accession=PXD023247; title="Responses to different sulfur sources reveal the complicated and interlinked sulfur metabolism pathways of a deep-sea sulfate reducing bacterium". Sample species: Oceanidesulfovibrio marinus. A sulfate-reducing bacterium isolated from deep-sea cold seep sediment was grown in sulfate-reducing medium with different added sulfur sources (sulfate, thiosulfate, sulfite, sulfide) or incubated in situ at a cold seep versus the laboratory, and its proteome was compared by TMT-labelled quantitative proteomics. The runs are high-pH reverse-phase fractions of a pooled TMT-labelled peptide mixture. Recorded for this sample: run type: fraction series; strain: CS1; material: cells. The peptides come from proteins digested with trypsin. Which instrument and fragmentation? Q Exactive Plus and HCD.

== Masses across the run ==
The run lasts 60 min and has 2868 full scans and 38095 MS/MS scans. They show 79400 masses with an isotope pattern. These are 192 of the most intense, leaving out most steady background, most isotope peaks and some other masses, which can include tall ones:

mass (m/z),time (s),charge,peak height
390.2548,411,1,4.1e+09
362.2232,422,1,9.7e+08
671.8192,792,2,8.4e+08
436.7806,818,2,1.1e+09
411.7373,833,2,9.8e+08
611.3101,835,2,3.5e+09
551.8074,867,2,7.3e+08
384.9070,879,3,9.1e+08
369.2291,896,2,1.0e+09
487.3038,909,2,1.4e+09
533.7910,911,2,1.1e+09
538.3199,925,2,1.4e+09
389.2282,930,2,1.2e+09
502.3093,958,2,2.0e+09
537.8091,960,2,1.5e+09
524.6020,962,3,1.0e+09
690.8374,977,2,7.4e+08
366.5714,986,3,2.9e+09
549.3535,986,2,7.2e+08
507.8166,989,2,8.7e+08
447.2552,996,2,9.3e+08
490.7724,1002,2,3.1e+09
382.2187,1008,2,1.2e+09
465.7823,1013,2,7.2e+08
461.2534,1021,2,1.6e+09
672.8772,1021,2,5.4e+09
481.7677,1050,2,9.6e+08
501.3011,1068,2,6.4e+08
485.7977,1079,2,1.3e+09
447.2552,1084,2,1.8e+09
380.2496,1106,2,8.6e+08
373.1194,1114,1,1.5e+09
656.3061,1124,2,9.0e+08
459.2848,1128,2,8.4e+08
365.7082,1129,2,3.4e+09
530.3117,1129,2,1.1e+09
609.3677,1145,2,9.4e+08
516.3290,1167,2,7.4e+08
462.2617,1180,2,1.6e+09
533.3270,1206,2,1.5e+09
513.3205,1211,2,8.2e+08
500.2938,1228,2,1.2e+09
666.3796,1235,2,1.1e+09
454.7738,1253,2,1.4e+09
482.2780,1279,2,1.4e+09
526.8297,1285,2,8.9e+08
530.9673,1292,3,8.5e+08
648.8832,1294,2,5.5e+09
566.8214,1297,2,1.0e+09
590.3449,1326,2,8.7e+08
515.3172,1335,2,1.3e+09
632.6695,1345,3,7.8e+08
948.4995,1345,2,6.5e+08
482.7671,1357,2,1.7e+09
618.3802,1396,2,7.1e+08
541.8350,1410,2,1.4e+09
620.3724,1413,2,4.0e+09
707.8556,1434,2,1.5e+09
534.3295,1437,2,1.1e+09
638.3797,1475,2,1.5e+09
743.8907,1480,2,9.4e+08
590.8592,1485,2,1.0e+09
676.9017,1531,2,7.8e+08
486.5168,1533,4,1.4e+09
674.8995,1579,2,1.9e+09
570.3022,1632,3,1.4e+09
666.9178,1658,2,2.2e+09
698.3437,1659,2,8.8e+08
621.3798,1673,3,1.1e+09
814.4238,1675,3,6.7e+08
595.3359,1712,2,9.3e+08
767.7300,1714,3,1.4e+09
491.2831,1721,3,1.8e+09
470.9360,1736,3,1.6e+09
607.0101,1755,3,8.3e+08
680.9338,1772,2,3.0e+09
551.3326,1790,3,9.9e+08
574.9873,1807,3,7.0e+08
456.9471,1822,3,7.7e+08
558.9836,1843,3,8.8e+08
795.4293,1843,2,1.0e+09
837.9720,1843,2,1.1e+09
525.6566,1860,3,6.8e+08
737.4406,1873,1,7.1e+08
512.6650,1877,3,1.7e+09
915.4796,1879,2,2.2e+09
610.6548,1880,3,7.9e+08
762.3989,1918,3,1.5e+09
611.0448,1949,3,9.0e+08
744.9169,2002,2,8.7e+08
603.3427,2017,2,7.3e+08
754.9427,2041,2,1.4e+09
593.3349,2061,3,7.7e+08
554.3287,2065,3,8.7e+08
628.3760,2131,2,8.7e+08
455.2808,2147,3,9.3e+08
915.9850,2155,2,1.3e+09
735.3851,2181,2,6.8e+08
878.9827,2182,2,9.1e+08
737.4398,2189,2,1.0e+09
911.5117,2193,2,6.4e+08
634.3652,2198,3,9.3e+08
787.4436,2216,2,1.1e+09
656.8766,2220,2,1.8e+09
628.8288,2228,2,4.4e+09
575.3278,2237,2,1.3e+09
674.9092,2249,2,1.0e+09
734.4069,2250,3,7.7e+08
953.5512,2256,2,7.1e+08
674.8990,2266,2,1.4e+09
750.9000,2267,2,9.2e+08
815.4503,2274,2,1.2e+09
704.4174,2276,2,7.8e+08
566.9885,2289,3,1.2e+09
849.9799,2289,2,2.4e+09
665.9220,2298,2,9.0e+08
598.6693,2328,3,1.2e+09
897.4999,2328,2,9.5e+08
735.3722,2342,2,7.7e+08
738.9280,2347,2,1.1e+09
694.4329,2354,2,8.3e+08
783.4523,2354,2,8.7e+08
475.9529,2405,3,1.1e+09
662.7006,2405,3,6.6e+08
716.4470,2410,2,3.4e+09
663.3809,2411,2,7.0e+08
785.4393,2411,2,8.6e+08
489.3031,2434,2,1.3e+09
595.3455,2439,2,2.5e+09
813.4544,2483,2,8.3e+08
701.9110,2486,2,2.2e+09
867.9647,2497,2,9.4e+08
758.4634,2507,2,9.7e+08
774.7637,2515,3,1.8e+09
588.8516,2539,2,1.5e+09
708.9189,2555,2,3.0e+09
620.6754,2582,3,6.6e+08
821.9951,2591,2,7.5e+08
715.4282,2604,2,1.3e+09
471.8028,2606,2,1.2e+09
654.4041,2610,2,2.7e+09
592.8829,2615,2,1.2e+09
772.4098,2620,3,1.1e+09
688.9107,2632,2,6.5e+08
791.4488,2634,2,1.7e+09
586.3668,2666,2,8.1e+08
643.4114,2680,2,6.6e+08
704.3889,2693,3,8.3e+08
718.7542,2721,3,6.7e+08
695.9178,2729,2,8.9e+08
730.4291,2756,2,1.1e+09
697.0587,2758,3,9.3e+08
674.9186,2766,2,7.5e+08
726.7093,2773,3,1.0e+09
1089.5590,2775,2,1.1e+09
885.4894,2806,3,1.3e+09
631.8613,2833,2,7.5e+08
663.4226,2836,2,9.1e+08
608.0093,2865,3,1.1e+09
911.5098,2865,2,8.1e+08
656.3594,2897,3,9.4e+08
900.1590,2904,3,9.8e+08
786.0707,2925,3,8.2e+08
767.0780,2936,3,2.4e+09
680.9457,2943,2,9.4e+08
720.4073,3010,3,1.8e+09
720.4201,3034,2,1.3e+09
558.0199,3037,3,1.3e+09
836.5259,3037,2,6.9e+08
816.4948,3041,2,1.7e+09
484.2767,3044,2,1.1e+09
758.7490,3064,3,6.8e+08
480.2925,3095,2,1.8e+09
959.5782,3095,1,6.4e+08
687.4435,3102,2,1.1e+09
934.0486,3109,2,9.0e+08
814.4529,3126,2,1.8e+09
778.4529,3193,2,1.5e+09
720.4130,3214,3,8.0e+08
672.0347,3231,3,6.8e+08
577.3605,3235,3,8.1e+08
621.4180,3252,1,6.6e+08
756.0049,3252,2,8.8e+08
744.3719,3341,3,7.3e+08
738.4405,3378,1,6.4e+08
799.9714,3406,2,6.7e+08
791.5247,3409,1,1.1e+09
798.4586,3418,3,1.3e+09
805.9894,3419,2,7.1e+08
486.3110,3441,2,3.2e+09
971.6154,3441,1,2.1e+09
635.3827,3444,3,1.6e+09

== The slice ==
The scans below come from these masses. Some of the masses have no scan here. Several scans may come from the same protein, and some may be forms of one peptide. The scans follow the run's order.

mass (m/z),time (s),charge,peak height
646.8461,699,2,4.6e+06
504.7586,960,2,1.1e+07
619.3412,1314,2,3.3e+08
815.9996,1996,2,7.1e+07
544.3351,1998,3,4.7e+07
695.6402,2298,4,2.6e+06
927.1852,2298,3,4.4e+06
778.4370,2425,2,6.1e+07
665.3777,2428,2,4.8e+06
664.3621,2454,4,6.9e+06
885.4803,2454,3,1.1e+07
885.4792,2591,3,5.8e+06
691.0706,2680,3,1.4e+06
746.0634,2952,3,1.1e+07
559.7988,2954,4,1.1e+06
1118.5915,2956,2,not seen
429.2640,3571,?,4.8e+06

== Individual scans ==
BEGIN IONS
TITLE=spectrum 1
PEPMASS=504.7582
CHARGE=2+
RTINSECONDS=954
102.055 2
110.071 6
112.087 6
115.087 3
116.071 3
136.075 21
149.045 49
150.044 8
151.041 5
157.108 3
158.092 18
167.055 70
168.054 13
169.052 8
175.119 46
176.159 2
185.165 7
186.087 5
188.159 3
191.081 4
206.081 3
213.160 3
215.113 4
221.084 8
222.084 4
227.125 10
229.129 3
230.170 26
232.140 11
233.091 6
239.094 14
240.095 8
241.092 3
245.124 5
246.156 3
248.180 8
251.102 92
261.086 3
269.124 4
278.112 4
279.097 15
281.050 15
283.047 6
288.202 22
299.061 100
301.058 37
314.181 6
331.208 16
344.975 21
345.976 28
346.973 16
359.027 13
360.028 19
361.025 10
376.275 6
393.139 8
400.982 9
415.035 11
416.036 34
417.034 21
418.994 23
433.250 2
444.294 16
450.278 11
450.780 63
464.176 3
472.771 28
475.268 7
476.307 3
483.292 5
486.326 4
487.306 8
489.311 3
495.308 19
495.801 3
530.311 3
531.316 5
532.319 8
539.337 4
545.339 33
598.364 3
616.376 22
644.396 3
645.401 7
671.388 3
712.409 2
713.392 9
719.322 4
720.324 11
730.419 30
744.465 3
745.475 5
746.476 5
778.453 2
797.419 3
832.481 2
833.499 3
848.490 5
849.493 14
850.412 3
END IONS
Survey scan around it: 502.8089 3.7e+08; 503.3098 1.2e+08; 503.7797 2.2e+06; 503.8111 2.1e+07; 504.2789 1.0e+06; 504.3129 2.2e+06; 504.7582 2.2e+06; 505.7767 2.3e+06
Assigned peaks:
  175.119 y1 +R
  232.140 y2 +G
  331.208 y3 +V
  444.294 y4 +I
  545.339 y5 +T
  616.376 y6 +A
  730.419 y7 +N
  279.097 b2 +DY
  393.139 b3 +N
  464.176 b4 +A
  157.108 y1-H2O
  158.092 y1-NH3
  215.113 y2-NH3
  314.181 y3-NH3
  598.364 y6-H2O
  712.409 y7-H2O
  713.392 y7-NH3
  261.086 b2-H2O
  251.102 a2
  112.087 imm(R-NH3)
  136.075 imm(Y)
Top hit: DYNATIVGR
Confidence: near certain, 99%
Protein: Probable periplasmic serine endoprotease DegP-like (DQK91_11640, A0A6P1ZI47)

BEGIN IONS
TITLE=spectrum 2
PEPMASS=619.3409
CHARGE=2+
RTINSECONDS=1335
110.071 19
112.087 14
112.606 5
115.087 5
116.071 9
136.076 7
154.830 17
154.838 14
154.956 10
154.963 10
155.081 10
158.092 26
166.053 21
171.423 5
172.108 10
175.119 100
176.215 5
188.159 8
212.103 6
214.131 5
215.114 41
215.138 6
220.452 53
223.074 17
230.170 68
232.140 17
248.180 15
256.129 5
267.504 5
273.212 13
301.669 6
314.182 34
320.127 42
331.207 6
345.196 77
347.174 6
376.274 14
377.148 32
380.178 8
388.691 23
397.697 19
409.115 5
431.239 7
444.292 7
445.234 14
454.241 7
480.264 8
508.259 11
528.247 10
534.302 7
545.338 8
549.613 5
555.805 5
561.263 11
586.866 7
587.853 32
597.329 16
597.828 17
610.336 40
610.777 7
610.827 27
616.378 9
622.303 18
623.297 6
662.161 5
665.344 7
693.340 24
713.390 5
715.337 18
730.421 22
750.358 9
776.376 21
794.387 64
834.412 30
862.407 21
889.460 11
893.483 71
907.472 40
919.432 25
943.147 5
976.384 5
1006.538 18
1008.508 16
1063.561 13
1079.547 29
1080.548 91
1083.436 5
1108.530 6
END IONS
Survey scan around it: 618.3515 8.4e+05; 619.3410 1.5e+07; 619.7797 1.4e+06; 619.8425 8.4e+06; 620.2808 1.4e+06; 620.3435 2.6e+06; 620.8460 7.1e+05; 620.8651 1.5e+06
Relative to scan 1, the neutral mass is about 229.17 Da heavier. Recurring here: scan 1's y1, y2, y3, y4, y5, y6 and y7. Moved by the same mass: scan 1's b2 to 508.259, b3 to 622.303, b4 to 693.340.
Assigned peaks:
  175.119 y1 +R
  232.140 y2 +G
  331.207 y3 +V
  444.292 y4 +I
  545.338 y5 +T
  616.378 y6 +A
  730.421 y7 +N
  893.483 y8 +Y
  345.196 b1 +(tmt)-D
  508.259 b2 +Y
  622.303 b3 +N
  693.340 b4 +A
  794.387 b5 +T
  907.472 b6 +I
  1006.538 b7 +V
  1063.561 b8 +G
  158.092 y1-NH3
  214.131 y2-H2O
  215.114 y2-NH3
  314.182 y3-NH3
  713.390 y7-NH3
  776.376 b5-H2O
  889.460 b6-H2O
  480.264 a2
  665.344 a4
  610.336 parent-H2O²⁺
  610.827 parent-NH3²⁺
  215.138 int(TI)
  112.087 imm(R-NH3)
  136.076 imm(Y)
  230.170 whole tag
Top hit: (tmt)-DYNATIVGR
Confidence: near certain, 99%
Protein: Probable periplasmic serine endoprotease DegP-like (DQK91_11640, A0A6P1ZI47)

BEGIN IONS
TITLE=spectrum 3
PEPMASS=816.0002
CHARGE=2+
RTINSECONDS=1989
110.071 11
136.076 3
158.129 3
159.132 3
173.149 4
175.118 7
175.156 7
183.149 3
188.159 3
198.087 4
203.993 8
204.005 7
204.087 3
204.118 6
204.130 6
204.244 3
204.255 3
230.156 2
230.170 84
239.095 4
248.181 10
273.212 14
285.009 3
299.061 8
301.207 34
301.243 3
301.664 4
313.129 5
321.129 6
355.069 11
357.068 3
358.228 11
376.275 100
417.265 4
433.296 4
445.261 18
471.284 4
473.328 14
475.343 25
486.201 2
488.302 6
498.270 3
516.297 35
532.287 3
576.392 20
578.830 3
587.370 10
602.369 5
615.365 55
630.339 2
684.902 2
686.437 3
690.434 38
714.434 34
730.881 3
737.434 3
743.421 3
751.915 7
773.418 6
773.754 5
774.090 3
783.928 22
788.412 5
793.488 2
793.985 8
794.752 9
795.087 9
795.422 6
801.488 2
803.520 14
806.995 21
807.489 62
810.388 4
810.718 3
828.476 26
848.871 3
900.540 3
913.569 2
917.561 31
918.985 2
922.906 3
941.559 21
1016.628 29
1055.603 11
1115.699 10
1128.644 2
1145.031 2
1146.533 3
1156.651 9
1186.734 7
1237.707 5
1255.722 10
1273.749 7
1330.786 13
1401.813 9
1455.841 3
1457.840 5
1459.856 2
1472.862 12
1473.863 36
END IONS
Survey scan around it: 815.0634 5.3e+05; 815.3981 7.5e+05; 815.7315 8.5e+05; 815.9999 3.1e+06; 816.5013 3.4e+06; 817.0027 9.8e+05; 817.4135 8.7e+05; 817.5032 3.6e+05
Assigned peaks:
  376.275 y1 +K(tmt)
  475.343 y2 +V
  576.392 y3 +T
  690.434 y4 +N
  803.520 y5 +I
  917.561 y6 +N
  1016.628 y7 +V
  1115.699 y8 +V
  1186.734 y9 +A
  1330.786 y11 +GS
  301.207 b1 +(tmt)-A
  358.228 b2 +G
  445.261 b3 +S
  516.297 b4 +A
  615.365 b5 +V
  714.434 b6 +V
  828.476 b7 +N
  941.559 b8 +I
  1055.603 b9 +N
  1156.651 b10 +T
  1255.722 b11 +V
  900.540 y6-NH3
  1237.707 b11-H2O
  273.212 a1
  417.265 a3
  488.302 a4
  587.370 a5
  686.437 a6
  913.569 a8
  806.995 parent-H2O²⁺
  807.489 parent-NH3²⁺
  230.170 whole tag
Top hit: (tmt)-AGSAVVNINTVK(tmt)
Confidence: near certain, 99%
Protein: Probable periplasmic serine endoprotease DegP-like (DQK91_11640, A0A6P1ZI47)

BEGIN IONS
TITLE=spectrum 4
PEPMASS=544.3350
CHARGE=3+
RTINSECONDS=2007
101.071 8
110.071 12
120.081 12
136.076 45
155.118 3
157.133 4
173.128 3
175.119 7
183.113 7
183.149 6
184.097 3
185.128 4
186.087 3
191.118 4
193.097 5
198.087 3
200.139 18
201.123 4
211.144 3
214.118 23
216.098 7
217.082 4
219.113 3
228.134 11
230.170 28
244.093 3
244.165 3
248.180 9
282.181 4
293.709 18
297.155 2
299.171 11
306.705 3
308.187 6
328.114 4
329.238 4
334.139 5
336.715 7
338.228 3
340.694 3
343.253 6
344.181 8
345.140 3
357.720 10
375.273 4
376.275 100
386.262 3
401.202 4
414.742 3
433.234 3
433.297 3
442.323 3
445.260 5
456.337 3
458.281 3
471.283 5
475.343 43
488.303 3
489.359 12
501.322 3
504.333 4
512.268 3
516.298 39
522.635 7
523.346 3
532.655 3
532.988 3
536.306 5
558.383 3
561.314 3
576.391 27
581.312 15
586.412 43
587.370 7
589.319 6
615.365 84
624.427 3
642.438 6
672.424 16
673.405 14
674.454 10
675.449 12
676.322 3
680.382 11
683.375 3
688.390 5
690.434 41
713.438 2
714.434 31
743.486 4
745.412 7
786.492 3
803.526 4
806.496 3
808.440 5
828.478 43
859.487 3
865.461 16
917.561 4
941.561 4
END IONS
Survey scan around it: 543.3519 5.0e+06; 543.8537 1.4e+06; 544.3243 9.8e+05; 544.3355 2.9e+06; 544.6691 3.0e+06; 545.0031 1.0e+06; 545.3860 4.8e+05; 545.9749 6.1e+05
The same neutral mass as scan 3, in a different charge state and at about the same time. Shared peaks include that scan's b7, b8, y1, y2, y3, y4, y5 and y6.
Assigned peaks:
  376.275 y1 +K(tmt)
  475.343 y2 +V
  576.391 y3 +T
  690.434 y4 +N
  803.526 y5 +I
  917.561 y6 +N
  445.260 b3 +(tmt)-AGS
  516.298 b4 +A
  615.365 b5 +V
  714.434 b6 +V
  828.478 b7 +N
  941.561 b8 +I
  558.383 y3-H2O
  672.424 y4-H2O
  673.405 y4-NH3
  336.715 y4-H2O²⁺
  786.492 y5-NH3
  488.303 a4
  587.370 a5
  173.128 int(TV-CO)
  183.113 int(TV-H2O)
  198.087 int(NT-H2O)
  200.139 int(NI-CO)
  201.123 int(TV)
  214.118 int(VN)
  216.098 int(NT)
  228.134 int(NI)
  230.170 whole tag
Top hit: (tmt)-AGSAVVNINTVK(tmt)
Confidence: near certain, 99%
Protein: Probable periplasmic serine endoprotease DegP-like (DQK91_11640, A0A6P1ZI47)

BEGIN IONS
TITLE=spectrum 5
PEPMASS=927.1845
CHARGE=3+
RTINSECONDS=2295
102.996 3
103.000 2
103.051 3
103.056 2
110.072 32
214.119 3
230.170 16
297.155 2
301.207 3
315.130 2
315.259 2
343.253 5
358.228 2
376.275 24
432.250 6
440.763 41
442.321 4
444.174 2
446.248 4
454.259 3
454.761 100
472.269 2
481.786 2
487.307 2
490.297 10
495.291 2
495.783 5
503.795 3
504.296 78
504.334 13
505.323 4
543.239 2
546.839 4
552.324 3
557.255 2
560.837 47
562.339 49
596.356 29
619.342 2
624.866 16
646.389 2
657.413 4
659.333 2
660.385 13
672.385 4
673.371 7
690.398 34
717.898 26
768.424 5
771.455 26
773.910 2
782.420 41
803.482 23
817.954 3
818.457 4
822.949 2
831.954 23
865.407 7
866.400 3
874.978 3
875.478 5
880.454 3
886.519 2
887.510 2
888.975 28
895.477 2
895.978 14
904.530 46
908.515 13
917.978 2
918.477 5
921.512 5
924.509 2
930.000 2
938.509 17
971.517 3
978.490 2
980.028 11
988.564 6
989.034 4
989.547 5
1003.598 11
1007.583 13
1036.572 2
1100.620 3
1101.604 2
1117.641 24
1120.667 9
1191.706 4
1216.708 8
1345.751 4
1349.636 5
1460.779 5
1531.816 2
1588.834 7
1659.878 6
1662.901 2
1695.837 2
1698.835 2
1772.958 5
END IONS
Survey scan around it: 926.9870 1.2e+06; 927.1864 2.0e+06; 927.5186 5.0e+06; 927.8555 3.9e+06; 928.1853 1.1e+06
Assigned peaks:
  376.275 y1 +K(tmt)
  505.323 y2 +E
  562.339 y3 +G
  690.398 y4 +Q
  803.482 y5 +L
  904.530 y6 +T
  1003.598 y7 +V
  1117.641 y8 +N
  1216.708 y9 +V
  1345.751 y10 +E
  1460.779 y11 +D
  1531.816 y12 +A
  1588.834 y13 +G
  1659.878 y14 +A
  1772.958 y15 +I
  343.253 b1 +(tmt)-I
  442.321 b2 +V
  657.413 b4 +TN
  771.455 b5 +N
  908.515 b6 +H
  454.761 b6²⁺
  1007.583 b7 +V
  504.296 b7²⁺
  1120.667 b8 +I
  560.837 b8²⁺
  1191.706 b9 +A
  596.356 b9²⁺
  624.866 b10²⁺ +G
  660.385 b11²⁺ +A
  717.898 b12²⁺ +D
  782.420 b13²⁺ +E
  1662.901 b14 +V
  831.954 b14²⁺
  888.975 b15²⁺ +N
  938.509 b16²⁺ +V
  989.034 b17²⁺ +T
  487.307 y2-H2O
  672.385 y4-H2O
  886.519 y6-H2O
  887.510 y6-NH3
  1100.620 y8-NH3
  446.248 b6-NH3²⁺
  495.291 b7-H2O²⁺
  495.783 b7-NH3²⁺
  552.324 b8-NH3²⁺
  773.910 b13-NH3²⁺
  822.949 b14-H2O²⁺
  880.454 b15-NH3²⁺
  930.000 b16-NH3²⁺
  980.028 b17-H2O²⁺
  1036.572 b18-H2O²⁺
  315.259 a1
  921.512 parent-NH3³⁺
  214.119 int(VN)
  315.130 int(QGE)
  110.072 imm(H)
  230.170 whole tag
Top hit: (tmt)-IVTNNHVIAGADEVNVTLQGEK(tmt)
Confidence: near certain, 99%
Protein: Probable periplasmic serine endoprotease DegP-like (DQK91_11640, A0A6P1ZI47)

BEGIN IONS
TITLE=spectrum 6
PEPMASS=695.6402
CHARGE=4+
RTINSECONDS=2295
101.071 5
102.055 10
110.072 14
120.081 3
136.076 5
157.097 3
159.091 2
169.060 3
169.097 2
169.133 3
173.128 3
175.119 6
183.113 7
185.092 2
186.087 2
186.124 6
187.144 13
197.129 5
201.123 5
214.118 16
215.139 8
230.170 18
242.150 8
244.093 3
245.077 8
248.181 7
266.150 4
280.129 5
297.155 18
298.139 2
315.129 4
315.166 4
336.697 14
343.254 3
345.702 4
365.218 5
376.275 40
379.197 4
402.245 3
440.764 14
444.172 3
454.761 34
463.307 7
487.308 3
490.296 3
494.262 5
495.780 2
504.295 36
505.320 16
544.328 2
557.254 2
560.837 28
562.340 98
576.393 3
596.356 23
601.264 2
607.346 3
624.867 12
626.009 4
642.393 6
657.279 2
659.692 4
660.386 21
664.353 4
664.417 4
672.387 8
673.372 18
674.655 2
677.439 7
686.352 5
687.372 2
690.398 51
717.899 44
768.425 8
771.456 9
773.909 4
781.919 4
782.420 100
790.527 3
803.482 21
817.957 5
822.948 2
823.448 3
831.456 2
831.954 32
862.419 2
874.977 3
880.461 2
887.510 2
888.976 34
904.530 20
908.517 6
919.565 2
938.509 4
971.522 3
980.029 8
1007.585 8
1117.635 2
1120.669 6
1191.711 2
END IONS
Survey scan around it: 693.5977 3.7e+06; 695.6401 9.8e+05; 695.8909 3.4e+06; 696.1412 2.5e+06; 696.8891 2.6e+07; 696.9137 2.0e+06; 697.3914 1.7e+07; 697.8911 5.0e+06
The same neutral mass as scan 5, at another charge and at about the same time. Shared peaks include scan 5's b16²⁺, y1, y2, y3, y4, y5, y6 and y8.
Assigned peaks:
  376.275 y1 +K(tmt)
  505.320 y2 +E
  562.340 y3 +G
  690.398 y4 +Q
  345.702 y4²⁺
  803.482 y5 +L
  402.245 y5²⁺
  904.530 y6 +T
  1117.635 y8 +NV
  343.254 b1 +(tmt)-I
  771.456 b5
  908.517 b6 +H
  454.761 b6²⁺
  1007.585 b7 +V
  504.295 b7²⁺
  1120.669 b8 +I
  560.837 b8²⁺
  1191.711 b9 +A
  596.356 b9²⁺
  624.867 b10²⁺ +G
  660.386 b11²⁺ +A
  717.899 b12²⁺ +D
  782.420 b13²⁺ +E
  831.954 b14²⁺ +V
  888.976 b15²⁺ +N
  938.509 b16²⁺ +V
  487.308 y2-H2O
  544.328 y3-H2O
  672.387 y4-H2O
  336.697 y4-H2O²⁺
  887.510 y6-NH3
  495.780 b7-NH3²⁺
  773.909 b13-NH3²⁺
  822.948 b14-H2O²⁺
  823.448 b14-NH3²⁺
  880.461 b15-NH3²⁺
  980.029 b17-H2O²⁺
  173.128 int(VT-CO)
  183.113 int(VT-H2O)
  186.087 int(QG)
  186.124 int(VN-CO)
  187.144 int(TL-CO)
  197.129 int(TL-H2O)
  201.123 int(VT)
  214.118 int(VN)
  215.139 int(TL)
  242.150 int(LQ)
  244.093 int(GAD)
  245.077 int(DE)
  297.155 int(VTN-H2O)
  315.129 int(QGE)
  315.166 int(VTN)
  101.071 imm(Q)
  102.055 imm(E)
  110.072 imm(H)
  230.170 whole tag
Top hit: (tmt)-IVTNNHVIAGADEVNVTLQGEK(tmt)
Confidence: near certain, 99%
Protein: Probable periplasmic serine endoprotease DegP-like (DQK91_11640, A0A6P1ZI47)

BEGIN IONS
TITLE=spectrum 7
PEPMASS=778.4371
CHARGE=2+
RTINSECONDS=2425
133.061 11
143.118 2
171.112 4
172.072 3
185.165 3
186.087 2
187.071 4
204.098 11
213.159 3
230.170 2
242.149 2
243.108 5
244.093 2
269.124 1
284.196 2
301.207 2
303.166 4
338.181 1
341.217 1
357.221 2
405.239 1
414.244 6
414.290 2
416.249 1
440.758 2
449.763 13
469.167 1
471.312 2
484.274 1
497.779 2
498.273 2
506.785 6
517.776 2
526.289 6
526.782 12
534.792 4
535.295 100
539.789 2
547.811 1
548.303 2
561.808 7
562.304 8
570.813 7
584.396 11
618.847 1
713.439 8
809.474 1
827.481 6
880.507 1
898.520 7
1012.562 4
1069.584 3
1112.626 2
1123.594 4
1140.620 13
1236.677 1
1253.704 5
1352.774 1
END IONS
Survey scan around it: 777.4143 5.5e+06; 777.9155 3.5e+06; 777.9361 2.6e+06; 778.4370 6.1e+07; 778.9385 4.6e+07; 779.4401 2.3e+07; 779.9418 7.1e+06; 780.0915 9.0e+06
Assigned peaks:
  133.061 y1 +N
  204.098 y2 +A
  303.166 y3 +V
  416.249 y4 +L
  301.207 b1 +(tmt)-A
  414.290 b2 +L
  471.312 b3 +G
  584.396 b4 +L
  713.439 b5 +E
  827.481 b6 +N
  898.520 b7 +A
  1012.562 b8 +N
  1069.584 b9 +G
  1140.620 b10 +A
  1253.704 b11 +L
  1352.774 b12 +V
  186.087 y2-H2O
  187.071 y2-NH3
  809.474 b6-H2O
  880.507 b7-H2O
  1123.594 b10-NH3
  1236.677 b11-NH3
  1112.626 a10
  242.149 int(GAL)
  243.108 int(ANG)
  284.196 int(LGL)
  341.217 int(GALV)
  230.170 whole tag
Top hit: (tmt)-ALGLENANGALVAN
Confidence: near certain, 99%
Protein: Probable periplasmic serine endoprotease DegP-like (DQK91_11640, A0A6P1ZI47)

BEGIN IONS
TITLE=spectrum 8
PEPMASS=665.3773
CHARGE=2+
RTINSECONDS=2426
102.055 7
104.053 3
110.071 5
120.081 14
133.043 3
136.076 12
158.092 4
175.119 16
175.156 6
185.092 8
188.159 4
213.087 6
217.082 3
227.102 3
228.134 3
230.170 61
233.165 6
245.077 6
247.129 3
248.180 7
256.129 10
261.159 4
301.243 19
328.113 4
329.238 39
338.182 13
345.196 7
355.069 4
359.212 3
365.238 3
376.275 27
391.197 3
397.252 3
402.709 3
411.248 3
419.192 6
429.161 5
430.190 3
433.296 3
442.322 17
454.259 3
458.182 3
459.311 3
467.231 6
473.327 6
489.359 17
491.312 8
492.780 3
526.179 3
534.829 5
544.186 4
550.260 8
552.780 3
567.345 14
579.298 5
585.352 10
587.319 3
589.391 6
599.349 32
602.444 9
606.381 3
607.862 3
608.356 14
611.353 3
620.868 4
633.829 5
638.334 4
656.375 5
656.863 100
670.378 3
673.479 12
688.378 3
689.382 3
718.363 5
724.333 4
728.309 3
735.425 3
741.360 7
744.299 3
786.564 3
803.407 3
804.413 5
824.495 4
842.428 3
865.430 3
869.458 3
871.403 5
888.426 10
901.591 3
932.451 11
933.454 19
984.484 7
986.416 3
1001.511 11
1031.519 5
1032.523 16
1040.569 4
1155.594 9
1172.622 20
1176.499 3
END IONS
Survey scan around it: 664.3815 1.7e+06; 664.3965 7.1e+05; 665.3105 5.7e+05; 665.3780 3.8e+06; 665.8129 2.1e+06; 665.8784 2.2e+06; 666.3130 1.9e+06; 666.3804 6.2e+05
Assigned peaks:
  376.275 y1 +K(tmt)
  489.359 y2 +L
  602.444 y3 +L
  673.479 y4 +A
  786.564 y5 +L
  901.591 y6 +D
  607.862 y9²⁺ +PDT
  213.087 b2 +DP
  328.113 b3 +D
  429.161 b4 +T
  544.186 b5 +D
  728.309 b7 +LA
  599.349 y9-NH3²⁺
  526.179 b5-H2O
  185.092 a2
  656.375 parent-H2O²⁺
  656.863 parent-NH3²⁺
  230.170 whole tag
Top hit: DPDTDLALLK(tmt)
Confidence: near certain, 99%
Protein: Probable periplasmic serine endoprotease DegP-like (DQK91_11640, A0A6P1ZI47)

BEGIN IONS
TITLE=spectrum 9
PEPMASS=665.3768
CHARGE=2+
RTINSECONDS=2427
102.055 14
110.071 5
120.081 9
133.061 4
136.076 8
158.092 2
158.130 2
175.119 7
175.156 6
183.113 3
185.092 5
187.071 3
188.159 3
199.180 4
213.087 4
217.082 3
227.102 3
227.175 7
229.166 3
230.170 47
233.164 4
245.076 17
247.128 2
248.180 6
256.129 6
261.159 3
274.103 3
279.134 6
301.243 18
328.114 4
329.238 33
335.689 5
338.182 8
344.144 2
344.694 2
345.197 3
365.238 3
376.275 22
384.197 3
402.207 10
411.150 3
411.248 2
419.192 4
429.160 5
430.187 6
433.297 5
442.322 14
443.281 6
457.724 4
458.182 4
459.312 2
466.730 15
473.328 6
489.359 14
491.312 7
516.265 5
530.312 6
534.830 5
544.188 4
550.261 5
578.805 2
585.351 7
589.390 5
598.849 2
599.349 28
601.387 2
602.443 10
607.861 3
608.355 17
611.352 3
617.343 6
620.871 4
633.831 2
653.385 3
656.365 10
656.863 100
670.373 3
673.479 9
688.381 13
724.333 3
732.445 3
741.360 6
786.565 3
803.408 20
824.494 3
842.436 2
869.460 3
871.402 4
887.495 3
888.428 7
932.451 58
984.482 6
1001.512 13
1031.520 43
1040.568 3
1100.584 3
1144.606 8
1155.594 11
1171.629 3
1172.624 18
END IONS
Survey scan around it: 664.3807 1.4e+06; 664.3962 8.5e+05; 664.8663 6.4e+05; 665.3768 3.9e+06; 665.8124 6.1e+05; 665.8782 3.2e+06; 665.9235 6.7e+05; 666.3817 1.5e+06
The same precursor as scan 8 and at about the same time. The peaks in common include that scan's b4, b5, y1, y2, y3, y4, y5 and y9²⁺.
Assigned peaks:
  376.275 y1 +K(tmt)
  489.359 y2 +L
  602.443 y3 +L
  673.479 y4 +A
  786.565 y5 +L
  607.861 y9²⁺
  213.087 b2 +DP
  328.114 b3 +D
  429.160 b4 +T
  544.188 b5 +D
  599.349 y9-NH3²⁺
  411.150 b4-H2O
  185.092 a2
  656.365 parent-H2O²⁺
  656.863 parent-NH3²⁺
  230.170 whole tag
Top hit: DPDTDLALLK(tmt)
Confidence: near certain, 99%
Protein: Probable periplasmic serine endoprotease DegP-like (DQK91_11640, A0A6P1ZI47)

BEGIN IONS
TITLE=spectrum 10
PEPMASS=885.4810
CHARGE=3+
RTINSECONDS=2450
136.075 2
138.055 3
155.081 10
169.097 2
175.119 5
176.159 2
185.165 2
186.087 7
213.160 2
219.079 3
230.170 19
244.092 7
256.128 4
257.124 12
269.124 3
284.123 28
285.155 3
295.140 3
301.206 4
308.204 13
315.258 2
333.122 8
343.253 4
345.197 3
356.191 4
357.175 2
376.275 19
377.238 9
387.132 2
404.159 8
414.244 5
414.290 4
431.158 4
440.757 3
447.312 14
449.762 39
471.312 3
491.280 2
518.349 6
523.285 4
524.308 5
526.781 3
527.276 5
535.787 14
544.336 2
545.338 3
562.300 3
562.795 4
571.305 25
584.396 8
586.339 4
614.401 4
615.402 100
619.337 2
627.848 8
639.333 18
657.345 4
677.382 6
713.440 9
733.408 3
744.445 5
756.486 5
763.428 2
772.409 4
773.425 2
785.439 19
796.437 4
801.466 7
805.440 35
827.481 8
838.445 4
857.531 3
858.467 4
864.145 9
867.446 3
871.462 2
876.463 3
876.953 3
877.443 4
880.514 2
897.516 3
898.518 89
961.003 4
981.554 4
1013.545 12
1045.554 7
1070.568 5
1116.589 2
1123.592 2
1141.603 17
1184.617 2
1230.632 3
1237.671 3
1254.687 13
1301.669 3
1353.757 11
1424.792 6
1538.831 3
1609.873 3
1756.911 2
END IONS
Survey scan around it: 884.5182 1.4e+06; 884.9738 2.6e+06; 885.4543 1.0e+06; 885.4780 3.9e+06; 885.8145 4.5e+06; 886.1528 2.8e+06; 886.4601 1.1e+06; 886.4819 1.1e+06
Against scan 7, this peptide measures about 1098.56 Da heavier. Shared peaks include scan 7's b1, b2, b3, b4, b5, b6 and b7.
Assigned peaks:
  376.275 y1 +K(tmt)
  447.312 y2 +A
  518.349 y3 +A
  615.402 y4 +P
  308.204 y4²⁺
  744.445 y5 +E
  801.466 y6 +G
  449.762 y7²⁺ +P
  1045.554 y8 +M(ox)
  523.285 y8²⁺
  1116.589 y9 +A
  1230.632 y10 +N
  1301.669 y11 +A
  301.206 b1 +(tmt)-A
  414.290 b2 +L
  471.312 b3 +G
  584.396 b4 +L
  713.440 b5 +E
  827.481 b6 +N
  898.518 b7 +A
  1013.545 b8 +N(deam)
  1070.568 b9 +G
  1141.603 b10 +A
  1254.687 b11 +L
  1353.757 b12 +V
  1424.792 b13 +A
  1538.831 b14 +N
  1609.873 b15 +A
  1756.911 b16 +M(ox)
  440.757 y7-H2O²⁺
  981.554 y8-CH4SO
  491.280 y8-CH4SO²⁺
  880.514 b7-H2O
  1123.592 b10-H2O
  1237.671 b11-NH3
  864.145 parent-CH4SO³⁺
  155.081 int(PG)
  169.097 int(PA)
  185.165 int(LV-CO)
  186.087 int(NA)
  213.160 int(LV)
  219.079 int(AM(ox))
  244.092 int(EN)
  257.124 int(ANA)
  284.123 int(PGE)
  285.155 int(VAN)
  333.122 int(NAM(ox))
  356.191 int(VANA)
  357.175 int(LEN)
  404.159 int(ANAM(ox))
  431.158 int(M(ox)PGE)
  230.170 whole tag
Top hit: (tmt)-ALGLENAN(deam)GALVANAM(ox)PGEPAAK(tmt)
Confidence: very likely, 95%
Protein: Probable periplasmic serine endoprotease DegP-like (DQK91_11640, A0A6P1ZI47)

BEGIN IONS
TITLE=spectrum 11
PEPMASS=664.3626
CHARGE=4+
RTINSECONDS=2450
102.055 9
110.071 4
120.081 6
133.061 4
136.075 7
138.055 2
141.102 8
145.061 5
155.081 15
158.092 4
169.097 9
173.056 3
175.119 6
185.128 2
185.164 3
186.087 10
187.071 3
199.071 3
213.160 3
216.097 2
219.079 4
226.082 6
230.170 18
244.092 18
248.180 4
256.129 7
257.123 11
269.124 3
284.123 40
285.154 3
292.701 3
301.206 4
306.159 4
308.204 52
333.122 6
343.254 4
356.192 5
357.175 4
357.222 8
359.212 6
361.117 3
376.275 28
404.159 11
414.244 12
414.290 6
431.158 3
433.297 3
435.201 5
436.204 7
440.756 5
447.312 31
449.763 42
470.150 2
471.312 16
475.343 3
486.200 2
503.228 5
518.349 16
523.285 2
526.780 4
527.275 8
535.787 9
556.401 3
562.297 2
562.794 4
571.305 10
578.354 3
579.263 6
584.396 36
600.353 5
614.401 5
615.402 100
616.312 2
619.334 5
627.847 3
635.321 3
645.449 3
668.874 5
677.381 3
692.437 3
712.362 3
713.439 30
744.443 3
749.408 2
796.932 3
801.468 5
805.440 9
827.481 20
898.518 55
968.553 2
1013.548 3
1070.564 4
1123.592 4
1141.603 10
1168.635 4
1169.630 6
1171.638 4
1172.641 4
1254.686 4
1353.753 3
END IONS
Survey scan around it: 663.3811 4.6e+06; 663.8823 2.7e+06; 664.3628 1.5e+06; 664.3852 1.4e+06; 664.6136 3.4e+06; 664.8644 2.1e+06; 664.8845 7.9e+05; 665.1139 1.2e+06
Same neutral mass as scan 10, in a different charge state and at about the same time. The peaks in common include that scan's y2, y3, y4, y4²⁺, y5, y6, y7²⁺ and y8²⁺.
Assigned peaks:
  376.275 y1 +K(tmt)
  447.312 y2 +A
  518.349 y3 +A
  615.402 y4 +P
  308.204 y4²⁺
  744.443 y5 +E
  801.468 y6 +G
  449.763 y7²⁺ +P
  523.285 y8²⁺ +M(ox)
  301.206 b1 +(tmt)-A
  414.290 b2 +L
  471.312 b3 +G
  584.396 b4 +L
  713.439 b5 +E
  827.481 b6 +N
  898.518 b7 +A
  1013.548 b8 +N(deam)
  1070.564 b9 +G
  1141.603 b10 +A
  1254.686 b11 +L
  1353.753 b12 +V
  440.756 y7-H2O²⁺
  1123.592 b10-H2O
  556.401 a4
  141.102 int(PA-CO)
  145.061 int(N(deam)G-CO)
  155.081 int(PG)
  158.092 int(NA-CO)
  169.097 int(PA)
  173.056 int(N(deam)G)
  185.128 int(AL)
  185.164 int(LV-CO)
  186.087 int(NA)
  187.071 int(AN(deam))
  213.160 int(LV)
  216.097 int(EN-CO)
  219.079 int(AM(ox))
  226.082 int(EN-H2O)
  244.092 int(EN)
  257.123 int(ANA)
  284.123 int(PGE)
  285.154 int(VAN)
  333.122 int(NAM(ox))
  356.192 int(VANA)
  357.175 int(LEN)
  404.159 int(ANAM(ox))
  431.158 int(M(ox)PGE)
  102.055 imm(E)
  230.170 whole tag
Top hit: (tmt)-ALGLENAN(deam)GALVANAM(ox)PGEPAAK(tmt)
Confidence: near certain, 98%
Protein: Probable periplasmic serine endoprotease DegP-like (DQK91_11640, A0A6P1ZI47)

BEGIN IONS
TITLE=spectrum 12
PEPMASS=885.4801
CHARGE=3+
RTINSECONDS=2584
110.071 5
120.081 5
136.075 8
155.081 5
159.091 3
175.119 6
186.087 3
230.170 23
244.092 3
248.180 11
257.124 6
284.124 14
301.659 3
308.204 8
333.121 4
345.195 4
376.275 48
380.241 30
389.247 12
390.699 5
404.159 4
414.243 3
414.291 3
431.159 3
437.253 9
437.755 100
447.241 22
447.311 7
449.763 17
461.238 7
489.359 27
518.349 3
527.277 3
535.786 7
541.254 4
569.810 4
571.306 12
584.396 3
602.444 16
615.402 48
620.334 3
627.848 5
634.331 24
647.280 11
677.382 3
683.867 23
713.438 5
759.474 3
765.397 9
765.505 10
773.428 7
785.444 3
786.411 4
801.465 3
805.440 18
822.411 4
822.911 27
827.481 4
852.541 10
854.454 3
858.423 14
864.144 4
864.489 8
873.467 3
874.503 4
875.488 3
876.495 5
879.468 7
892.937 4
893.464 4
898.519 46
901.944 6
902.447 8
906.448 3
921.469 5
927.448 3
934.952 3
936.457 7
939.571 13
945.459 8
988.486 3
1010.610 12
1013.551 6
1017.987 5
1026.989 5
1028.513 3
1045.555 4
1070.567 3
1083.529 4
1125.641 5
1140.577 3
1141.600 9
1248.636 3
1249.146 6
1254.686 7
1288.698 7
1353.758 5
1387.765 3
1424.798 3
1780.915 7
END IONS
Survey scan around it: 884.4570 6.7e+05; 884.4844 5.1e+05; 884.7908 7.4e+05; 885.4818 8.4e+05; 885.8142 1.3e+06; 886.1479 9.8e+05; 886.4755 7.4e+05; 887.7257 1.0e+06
Same precursor as scan 10, but 2 min later. Recurring here: that scan's y1, y2, y3, y4, y4²⁺, y6, y7²⁺ and y8.
Assigned peaks:
  376.275 y1 +K(tmt)
  447.311 y2 +A
  518.349 y3 +A
  615.402 y4 +P
  308.204 y4²⁺
  801.465 y6 +GE
  449.763 y7²⁺ +P
  1045.555 y8 +M(ox)
  414.291 b2 +(tmt)-AL
  584.396 b4 +GL
  713.438 b5 +E
  827.481 b6 +N
  898.519 b7 +A
  1013.551 b8 +N(deam)
  1070.567 b9 +G
  1141.600 b10 +A
  1254.686 b11 +L
  1353.758 b12 +V
  1424.798 b13 +A
  864.144 parent-CH4SO³⁺
  879.468 parent-H2O³⁺
  244.092 int(AN(deam)G)
  257.124 int(ANA)
  284.124 int(PGE)
  333.121 int(NAM(ox))
  404.159 int(ANAM(ox))
  431.159 int(M(ox)PGE)
  230.170 whole tag
Top hit: (tmt)-ALGLENAN(deam)GALVANAM(ox)PGEPAAK(tmt)
Confidence: very likely, 95%
Protein: Probable periplasmic serine endoprotease DegP-like (DQK91_11640, A0A6P1ZI47)

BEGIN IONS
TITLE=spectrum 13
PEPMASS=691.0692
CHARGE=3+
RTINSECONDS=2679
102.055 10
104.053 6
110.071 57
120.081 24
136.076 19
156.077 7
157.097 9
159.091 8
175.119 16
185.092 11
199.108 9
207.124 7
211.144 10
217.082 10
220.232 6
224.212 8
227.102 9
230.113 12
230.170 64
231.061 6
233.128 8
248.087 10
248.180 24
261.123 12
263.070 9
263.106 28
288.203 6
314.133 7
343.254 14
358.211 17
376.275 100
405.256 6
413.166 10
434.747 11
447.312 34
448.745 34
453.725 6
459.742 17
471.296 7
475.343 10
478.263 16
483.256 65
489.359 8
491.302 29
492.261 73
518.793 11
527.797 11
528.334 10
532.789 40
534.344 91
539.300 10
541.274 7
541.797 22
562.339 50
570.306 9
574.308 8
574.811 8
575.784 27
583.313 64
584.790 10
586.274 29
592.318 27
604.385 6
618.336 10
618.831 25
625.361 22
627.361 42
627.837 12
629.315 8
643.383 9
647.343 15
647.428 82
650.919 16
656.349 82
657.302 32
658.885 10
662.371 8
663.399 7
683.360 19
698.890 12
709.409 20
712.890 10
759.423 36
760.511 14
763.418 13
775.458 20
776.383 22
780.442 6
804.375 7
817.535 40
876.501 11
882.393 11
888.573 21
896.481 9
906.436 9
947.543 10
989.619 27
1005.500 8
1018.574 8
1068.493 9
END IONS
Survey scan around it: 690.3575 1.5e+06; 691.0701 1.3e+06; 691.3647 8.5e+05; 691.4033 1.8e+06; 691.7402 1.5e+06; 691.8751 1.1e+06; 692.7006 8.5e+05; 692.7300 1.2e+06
Assigned peaks:
  376.275 y1 +K(tmt)
  447.312 y2 +A
  534.344 y3 +S
  647.428 y4 +I
  760.511 y5 +I
  817.535 y6 +G
  888.573 y7 +A
  989.619 y8 +T
  759.423 b5
  896.481 b6 +H
  448.745 b6²⁺
  492.261 b7²⁺ +S
  541.797 b8²⁺ +V
  592.318 b9²⁺ +T
  627.837 b10²⁺ +A
  656.349 b11²⁺ +G
  712.890 b12²⁺ +I
  483.256 b7-H2O²⁺
  532.789 b8-H2O²⁺
  583.313 b9-H2O²⁺
  618.831 b10-H2O²⁺
  647.343 b11-H2O²⁺
  230.113 int(TAG)
  110.071 imm(H)
  120.081 imm(F)
  230.170 whole tag
Top hit: (tmt)-PFGLDHSVTAGIISAK(tmt)
Confidence: near certain, 99%
Protein: Probable periplasmic serine endoprotease DegP-like (DQK91_11640, A0A6P1ZI47)

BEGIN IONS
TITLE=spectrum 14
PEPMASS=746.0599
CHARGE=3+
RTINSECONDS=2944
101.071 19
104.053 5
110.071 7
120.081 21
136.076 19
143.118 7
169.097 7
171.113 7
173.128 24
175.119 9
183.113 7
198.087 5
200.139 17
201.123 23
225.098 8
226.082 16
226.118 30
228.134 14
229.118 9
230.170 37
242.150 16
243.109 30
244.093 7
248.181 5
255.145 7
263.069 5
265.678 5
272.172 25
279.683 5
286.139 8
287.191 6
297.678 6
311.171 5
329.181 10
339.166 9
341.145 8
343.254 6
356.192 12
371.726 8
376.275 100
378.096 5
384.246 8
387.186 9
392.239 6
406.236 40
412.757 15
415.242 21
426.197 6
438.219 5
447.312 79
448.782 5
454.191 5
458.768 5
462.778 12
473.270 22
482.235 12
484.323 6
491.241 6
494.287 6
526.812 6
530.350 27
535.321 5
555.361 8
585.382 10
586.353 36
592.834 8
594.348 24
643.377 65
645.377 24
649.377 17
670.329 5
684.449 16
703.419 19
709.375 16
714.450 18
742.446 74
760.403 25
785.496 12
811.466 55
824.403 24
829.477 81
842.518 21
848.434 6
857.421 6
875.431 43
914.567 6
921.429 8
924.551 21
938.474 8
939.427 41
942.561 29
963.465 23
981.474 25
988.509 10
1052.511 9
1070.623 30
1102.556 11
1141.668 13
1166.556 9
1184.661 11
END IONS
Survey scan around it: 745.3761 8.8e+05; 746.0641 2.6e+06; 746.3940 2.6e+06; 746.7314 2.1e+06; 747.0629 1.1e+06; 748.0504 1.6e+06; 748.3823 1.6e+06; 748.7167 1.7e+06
Assigned peaks:
  376.275 y1 +K(tmt)
  447.312 y2 +A
  594.348 y3 +M(ox)
  297.678 y3²⁺
  709.375 y4 +D
  824.403 y5 +D
  939.427 y6 +D
  1052.511 y7 +L
  1166.556 y8 +N
  287.191 b1 +(tmt)-G
  473.270 b2 +W
  586.353 b3 +L
  643.377 b4 +G
  742.446 b5 +V
  829.477 b6 +S
  942.561 b7 +I
  1070.623 b8 +Q
  1184.661 b9 +N
  530.350 y3-CH4SO
  265.678 y3-CH4SO²⁺
  645.377 y4-CH4SO
  760.403 y5-CH4SO
  875.431 y6-CH4SO
  988.509 y7-CH4SO
  1102.556 y8-CH4SO
  811.466 b6-H2O
  924.551 b7-H2O
  714.450 a5
  914.567 a7
  143.118 int(LG-CO)
  171.113 int(LG)
  173.128 int(SI-CO)
  183.113 int(SI-H2O)
  200.139 int(NL-CO)
  201.123 int(SI)
  228.134 int(NL)
  229.118 int(LD)
  242.150 int(IQ)
  243.109 int(QN)
  263.069 int(DM(ox))
  311.171 int(SIQ-H2O)
  329.181 int(SIQ)
  356.192 int(IQN)
  378.096 int(DDM(ox))
  101.071 imm(Q)
  104.053 imm(M)
  230.170 whole tag
Top hit: (tmt)-GWLGVSIQNLDDDM(ox)AK(tmt)
Confidence: near certain, 99%
Protein: Probable periplasmic serine endoprotease DegP-like (DQK91_11640, A0A6P1ZI47)

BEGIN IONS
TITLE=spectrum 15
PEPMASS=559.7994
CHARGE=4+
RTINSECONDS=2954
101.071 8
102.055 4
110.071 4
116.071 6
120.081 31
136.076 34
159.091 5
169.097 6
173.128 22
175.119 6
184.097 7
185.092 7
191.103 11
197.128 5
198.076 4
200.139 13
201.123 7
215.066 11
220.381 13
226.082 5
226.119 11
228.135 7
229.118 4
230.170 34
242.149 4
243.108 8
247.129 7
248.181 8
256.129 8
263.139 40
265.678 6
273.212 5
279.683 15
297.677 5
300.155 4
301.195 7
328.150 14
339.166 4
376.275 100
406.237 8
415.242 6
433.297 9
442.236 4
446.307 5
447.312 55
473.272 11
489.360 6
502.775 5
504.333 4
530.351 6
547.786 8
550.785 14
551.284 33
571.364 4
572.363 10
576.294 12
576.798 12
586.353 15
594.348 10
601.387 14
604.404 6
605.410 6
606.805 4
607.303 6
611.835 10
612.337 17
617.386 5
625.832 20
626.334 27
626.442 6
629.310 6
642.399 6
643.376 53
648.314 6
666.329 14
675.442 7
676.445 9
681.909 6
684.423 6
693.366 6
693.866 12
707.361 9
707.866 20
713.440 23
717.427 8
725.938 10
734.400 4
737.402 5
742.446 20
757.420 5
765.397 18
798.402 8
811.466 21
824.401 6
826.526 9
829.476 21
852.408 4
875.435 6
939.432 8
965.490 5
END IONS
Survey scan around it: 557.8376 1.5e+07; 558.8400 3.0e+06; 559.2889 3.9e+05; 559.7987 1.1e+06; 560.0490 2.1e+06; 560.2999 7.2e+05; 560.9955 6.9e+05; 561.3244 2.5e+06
The same neutral mass as scan 14, at another charge and at about the same time. The peaks in common include scan 14's b5, b6, y1, y2, y3, y3²⁺, y5 and y6.
Assigned peaks:
  376.275 y1 +K(tmt)
  447.312 y2 +A
  594.348 y3 +M(ox)
  297.677 y3²⁺
  824.401 y5 +DD
  939.432 y6 +D
  473.272 b2 +(tmt)-GW
  586.353 b3 +L
  643.376 b4 +G
  742.446 b5 +V
  829.476 b6 +S
  530.351 y3-CH4SO
  265.678 y3-CH4SO²⁺
  875.435 y6-CH4SO
  811.466 b6-H2O
  101.071 imm(Q)
  159.091 imm(W)
  230.170 whole tag
Top hit: (tmt)-GWLGVSIQNLDDDM(ox)AK(tmt)
Confidence: near certain, 99%
Protein: Probable periplasmic serine endoprotease DegP-like (DQK91_11640, A0A6P1ZI47)

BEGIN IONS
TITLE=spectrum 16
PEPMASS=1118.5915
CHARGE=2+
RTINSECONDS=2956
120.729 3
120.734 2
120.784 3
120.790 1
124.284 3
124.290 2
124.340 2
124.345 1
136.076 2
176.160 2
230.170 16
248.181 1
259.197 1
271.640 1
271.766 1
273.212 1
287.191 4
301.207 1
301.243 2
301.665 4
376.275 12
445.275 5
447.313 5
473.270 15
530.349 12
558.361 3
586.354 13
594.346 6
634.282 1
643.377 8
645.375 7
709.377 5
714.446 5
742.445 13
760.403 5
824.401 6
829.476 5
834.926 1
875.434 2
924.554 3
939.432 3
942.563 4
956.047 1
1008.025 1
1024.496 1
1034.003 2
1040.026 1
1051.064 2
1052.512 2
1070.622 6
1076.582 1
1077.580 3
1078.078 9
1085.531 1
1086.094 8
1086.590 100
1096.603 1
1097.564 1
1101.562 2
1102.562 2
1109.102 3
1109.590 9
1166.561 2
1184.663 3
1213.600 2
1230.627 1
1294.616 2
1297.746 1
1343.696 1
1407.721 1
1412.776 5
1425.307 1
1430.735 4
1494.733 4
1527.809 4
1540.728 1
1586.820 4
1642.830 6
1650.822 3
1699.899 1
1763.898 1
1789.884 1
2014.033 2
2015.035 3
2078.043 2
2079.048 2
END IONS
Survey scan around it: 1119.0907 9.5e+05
Same neutral mass as scan 15, at another charge and at about the same time. Shared peaks include scan 15's b4, b5, b6, y1, y2, y3, y5 and y6.
Assigned peaks:
  376.275 y1 +K(tmt)
  447.313 y2 +A
  594.346 y3 +M(ox)
  709.377 y4 +D
  824.401 y5 +D
  939.432 y6 +D
  1052.512 y7 +L
  1166.561 y8 +N
  1294.616 y9 +Q
  1494.733 y11 +SI
  1650.822 y13 +GV
  1763.898 y14 +L
  287.191 b1 +(tmt)-G
  473.270 b2 +W
  586.354 b3 +L
  643.377 b4 +G
  742.445 b5 +V
  829.476 b6 +S
  942.563 b7 +I
  1070.622 b8 +Q
  1184.663 b9 +N
  1297.746 b10 +L
  1412.776 b11 +D
  1527.809 b12 +D
  1642.830 b13 +D
  530.349 y3-CH4SO
  645.375 y4-CH4SO
  760.403 y5-CH4SO
  875.434 y6-CH4SO
  1102.562 y8-CH4SO
  1343.696 y10-CH4SO
  1430.735 y11-CH4SO
  1586.820 y13-CH4SO
  1699.899 y14-CH4SO
  924.554 b7-H2O
  259.197 a1
  445.275 a2
  558.361 a3
  714.446 a5
  1086.590 parent-CH4SO²⁺
  1109.590 parent-H2O²⁺
  230.170 whole tag
Top hit: (tmt)-GWLGVSIQNLDDDM(ox)AK(tmt)
Confidence: near certain, 99%
Protein: Probable periplasmic serine endoprotease DegP-like (DQK91_11640, A0A6P1ZI47)

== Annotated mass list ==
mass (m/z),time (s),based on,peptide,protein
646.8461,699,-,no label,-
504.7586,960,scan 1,DYNATIVGR,Probable periplasmic serine endoprotease DegP-like (A0A6P1ZI47)
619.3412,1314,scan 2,(tmt)-DYNATIVGR,Probable periplasmic serine endoprotease DegP-like (A0A6P1ZI47)
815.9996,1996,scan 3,(tmt)-AGSAVVNINTVK(tmt),Probable periplasmic serine endoprotease DegP-like (A0A6P1ZI47)
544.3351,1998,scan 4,(tmt)-AGSAVVNINTVK(tmt),Probable periplasmic serine endoprotease DegP-like (A0A6P1ZI47)
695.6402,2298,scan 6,(tmt)-IVTNNHVIAGADEVNVTLQGEK(tmt),Probable periplasmic serine endoprotease DegP-like (A0A6P1ZI47)
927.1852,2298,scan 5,(tmt)-IVTNNHVIAGADEVNVTLQGEK(tmt),Probable periplasmic serine endoprotease DegP-like (A0A6P1ZI47)
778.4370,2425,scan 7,(tmt)-ALGLENANGALVAN,Probable periplasmic serine endoprotease DegP-like (A0A6P1ZI47)
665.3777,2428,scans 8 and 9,DPDTDLALLK(tmt),Probable periplasmic serine endoprotease DegP-like (A0A6P1ZI47)
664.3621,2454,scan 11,(tmt)-ALGLENAN(deam)GALVANAM(ox)PGEPAAK(tmt),Probable periplasmic serine endoprotease DegP-like (A0A6P1ZI47)
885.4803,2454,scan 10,(tmt)-ALGLENAN(deam)GALVANAM(ox)PGEPAAK(tmt),Probable periplasmic serine endoprotease DegP-like (A0A6P1ZI47)
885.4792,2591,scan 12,(tmt)-ALGLENAN(deam)GALVANAM(ox)PGEPAAK(tmt),Probable periplasmic serine endoprotease DegP-like (A0A6P1ZI47)
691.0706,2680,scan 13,(tmt)-PFGLDHSVTAGIISAK(tmt),Probable periplasmic serine endoprotease DegP-like (A0A6P1ZI47)
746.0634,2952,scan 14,(tmt)-GWLGVSIQNLDDDM(ox)AK(tmt),Probable periplasmic serine endoprotease DegP-like (A0A6P1ZI47)
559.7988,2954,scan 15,(tmt)-GWLGVSIQNLDDDM(ox)AK(tmt),Probable periplasmic serine endoprotease DegP-like (A0A6P1ZI47)
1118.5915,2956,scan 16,(tmt)-GWLGVSIQNLDDDM(ox)AK(tmt),Probable periplasmic serine endoprotease DegP-like (A0A6P1ZI47)
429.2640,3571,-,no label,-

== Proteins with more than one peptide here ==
- Scans 1, 2, 3, 4, 5, 6, 7, 8, 9, 10, 11, 12, 13, 14, 15 and 16: 8 peptides of Probable periplasmic serine endoprotease DegP-like (DQK91_11640, A0A6P1ZI47). These scans cover residues 43-54, 108-148, 178-193 and 267-305 of its 476 residues.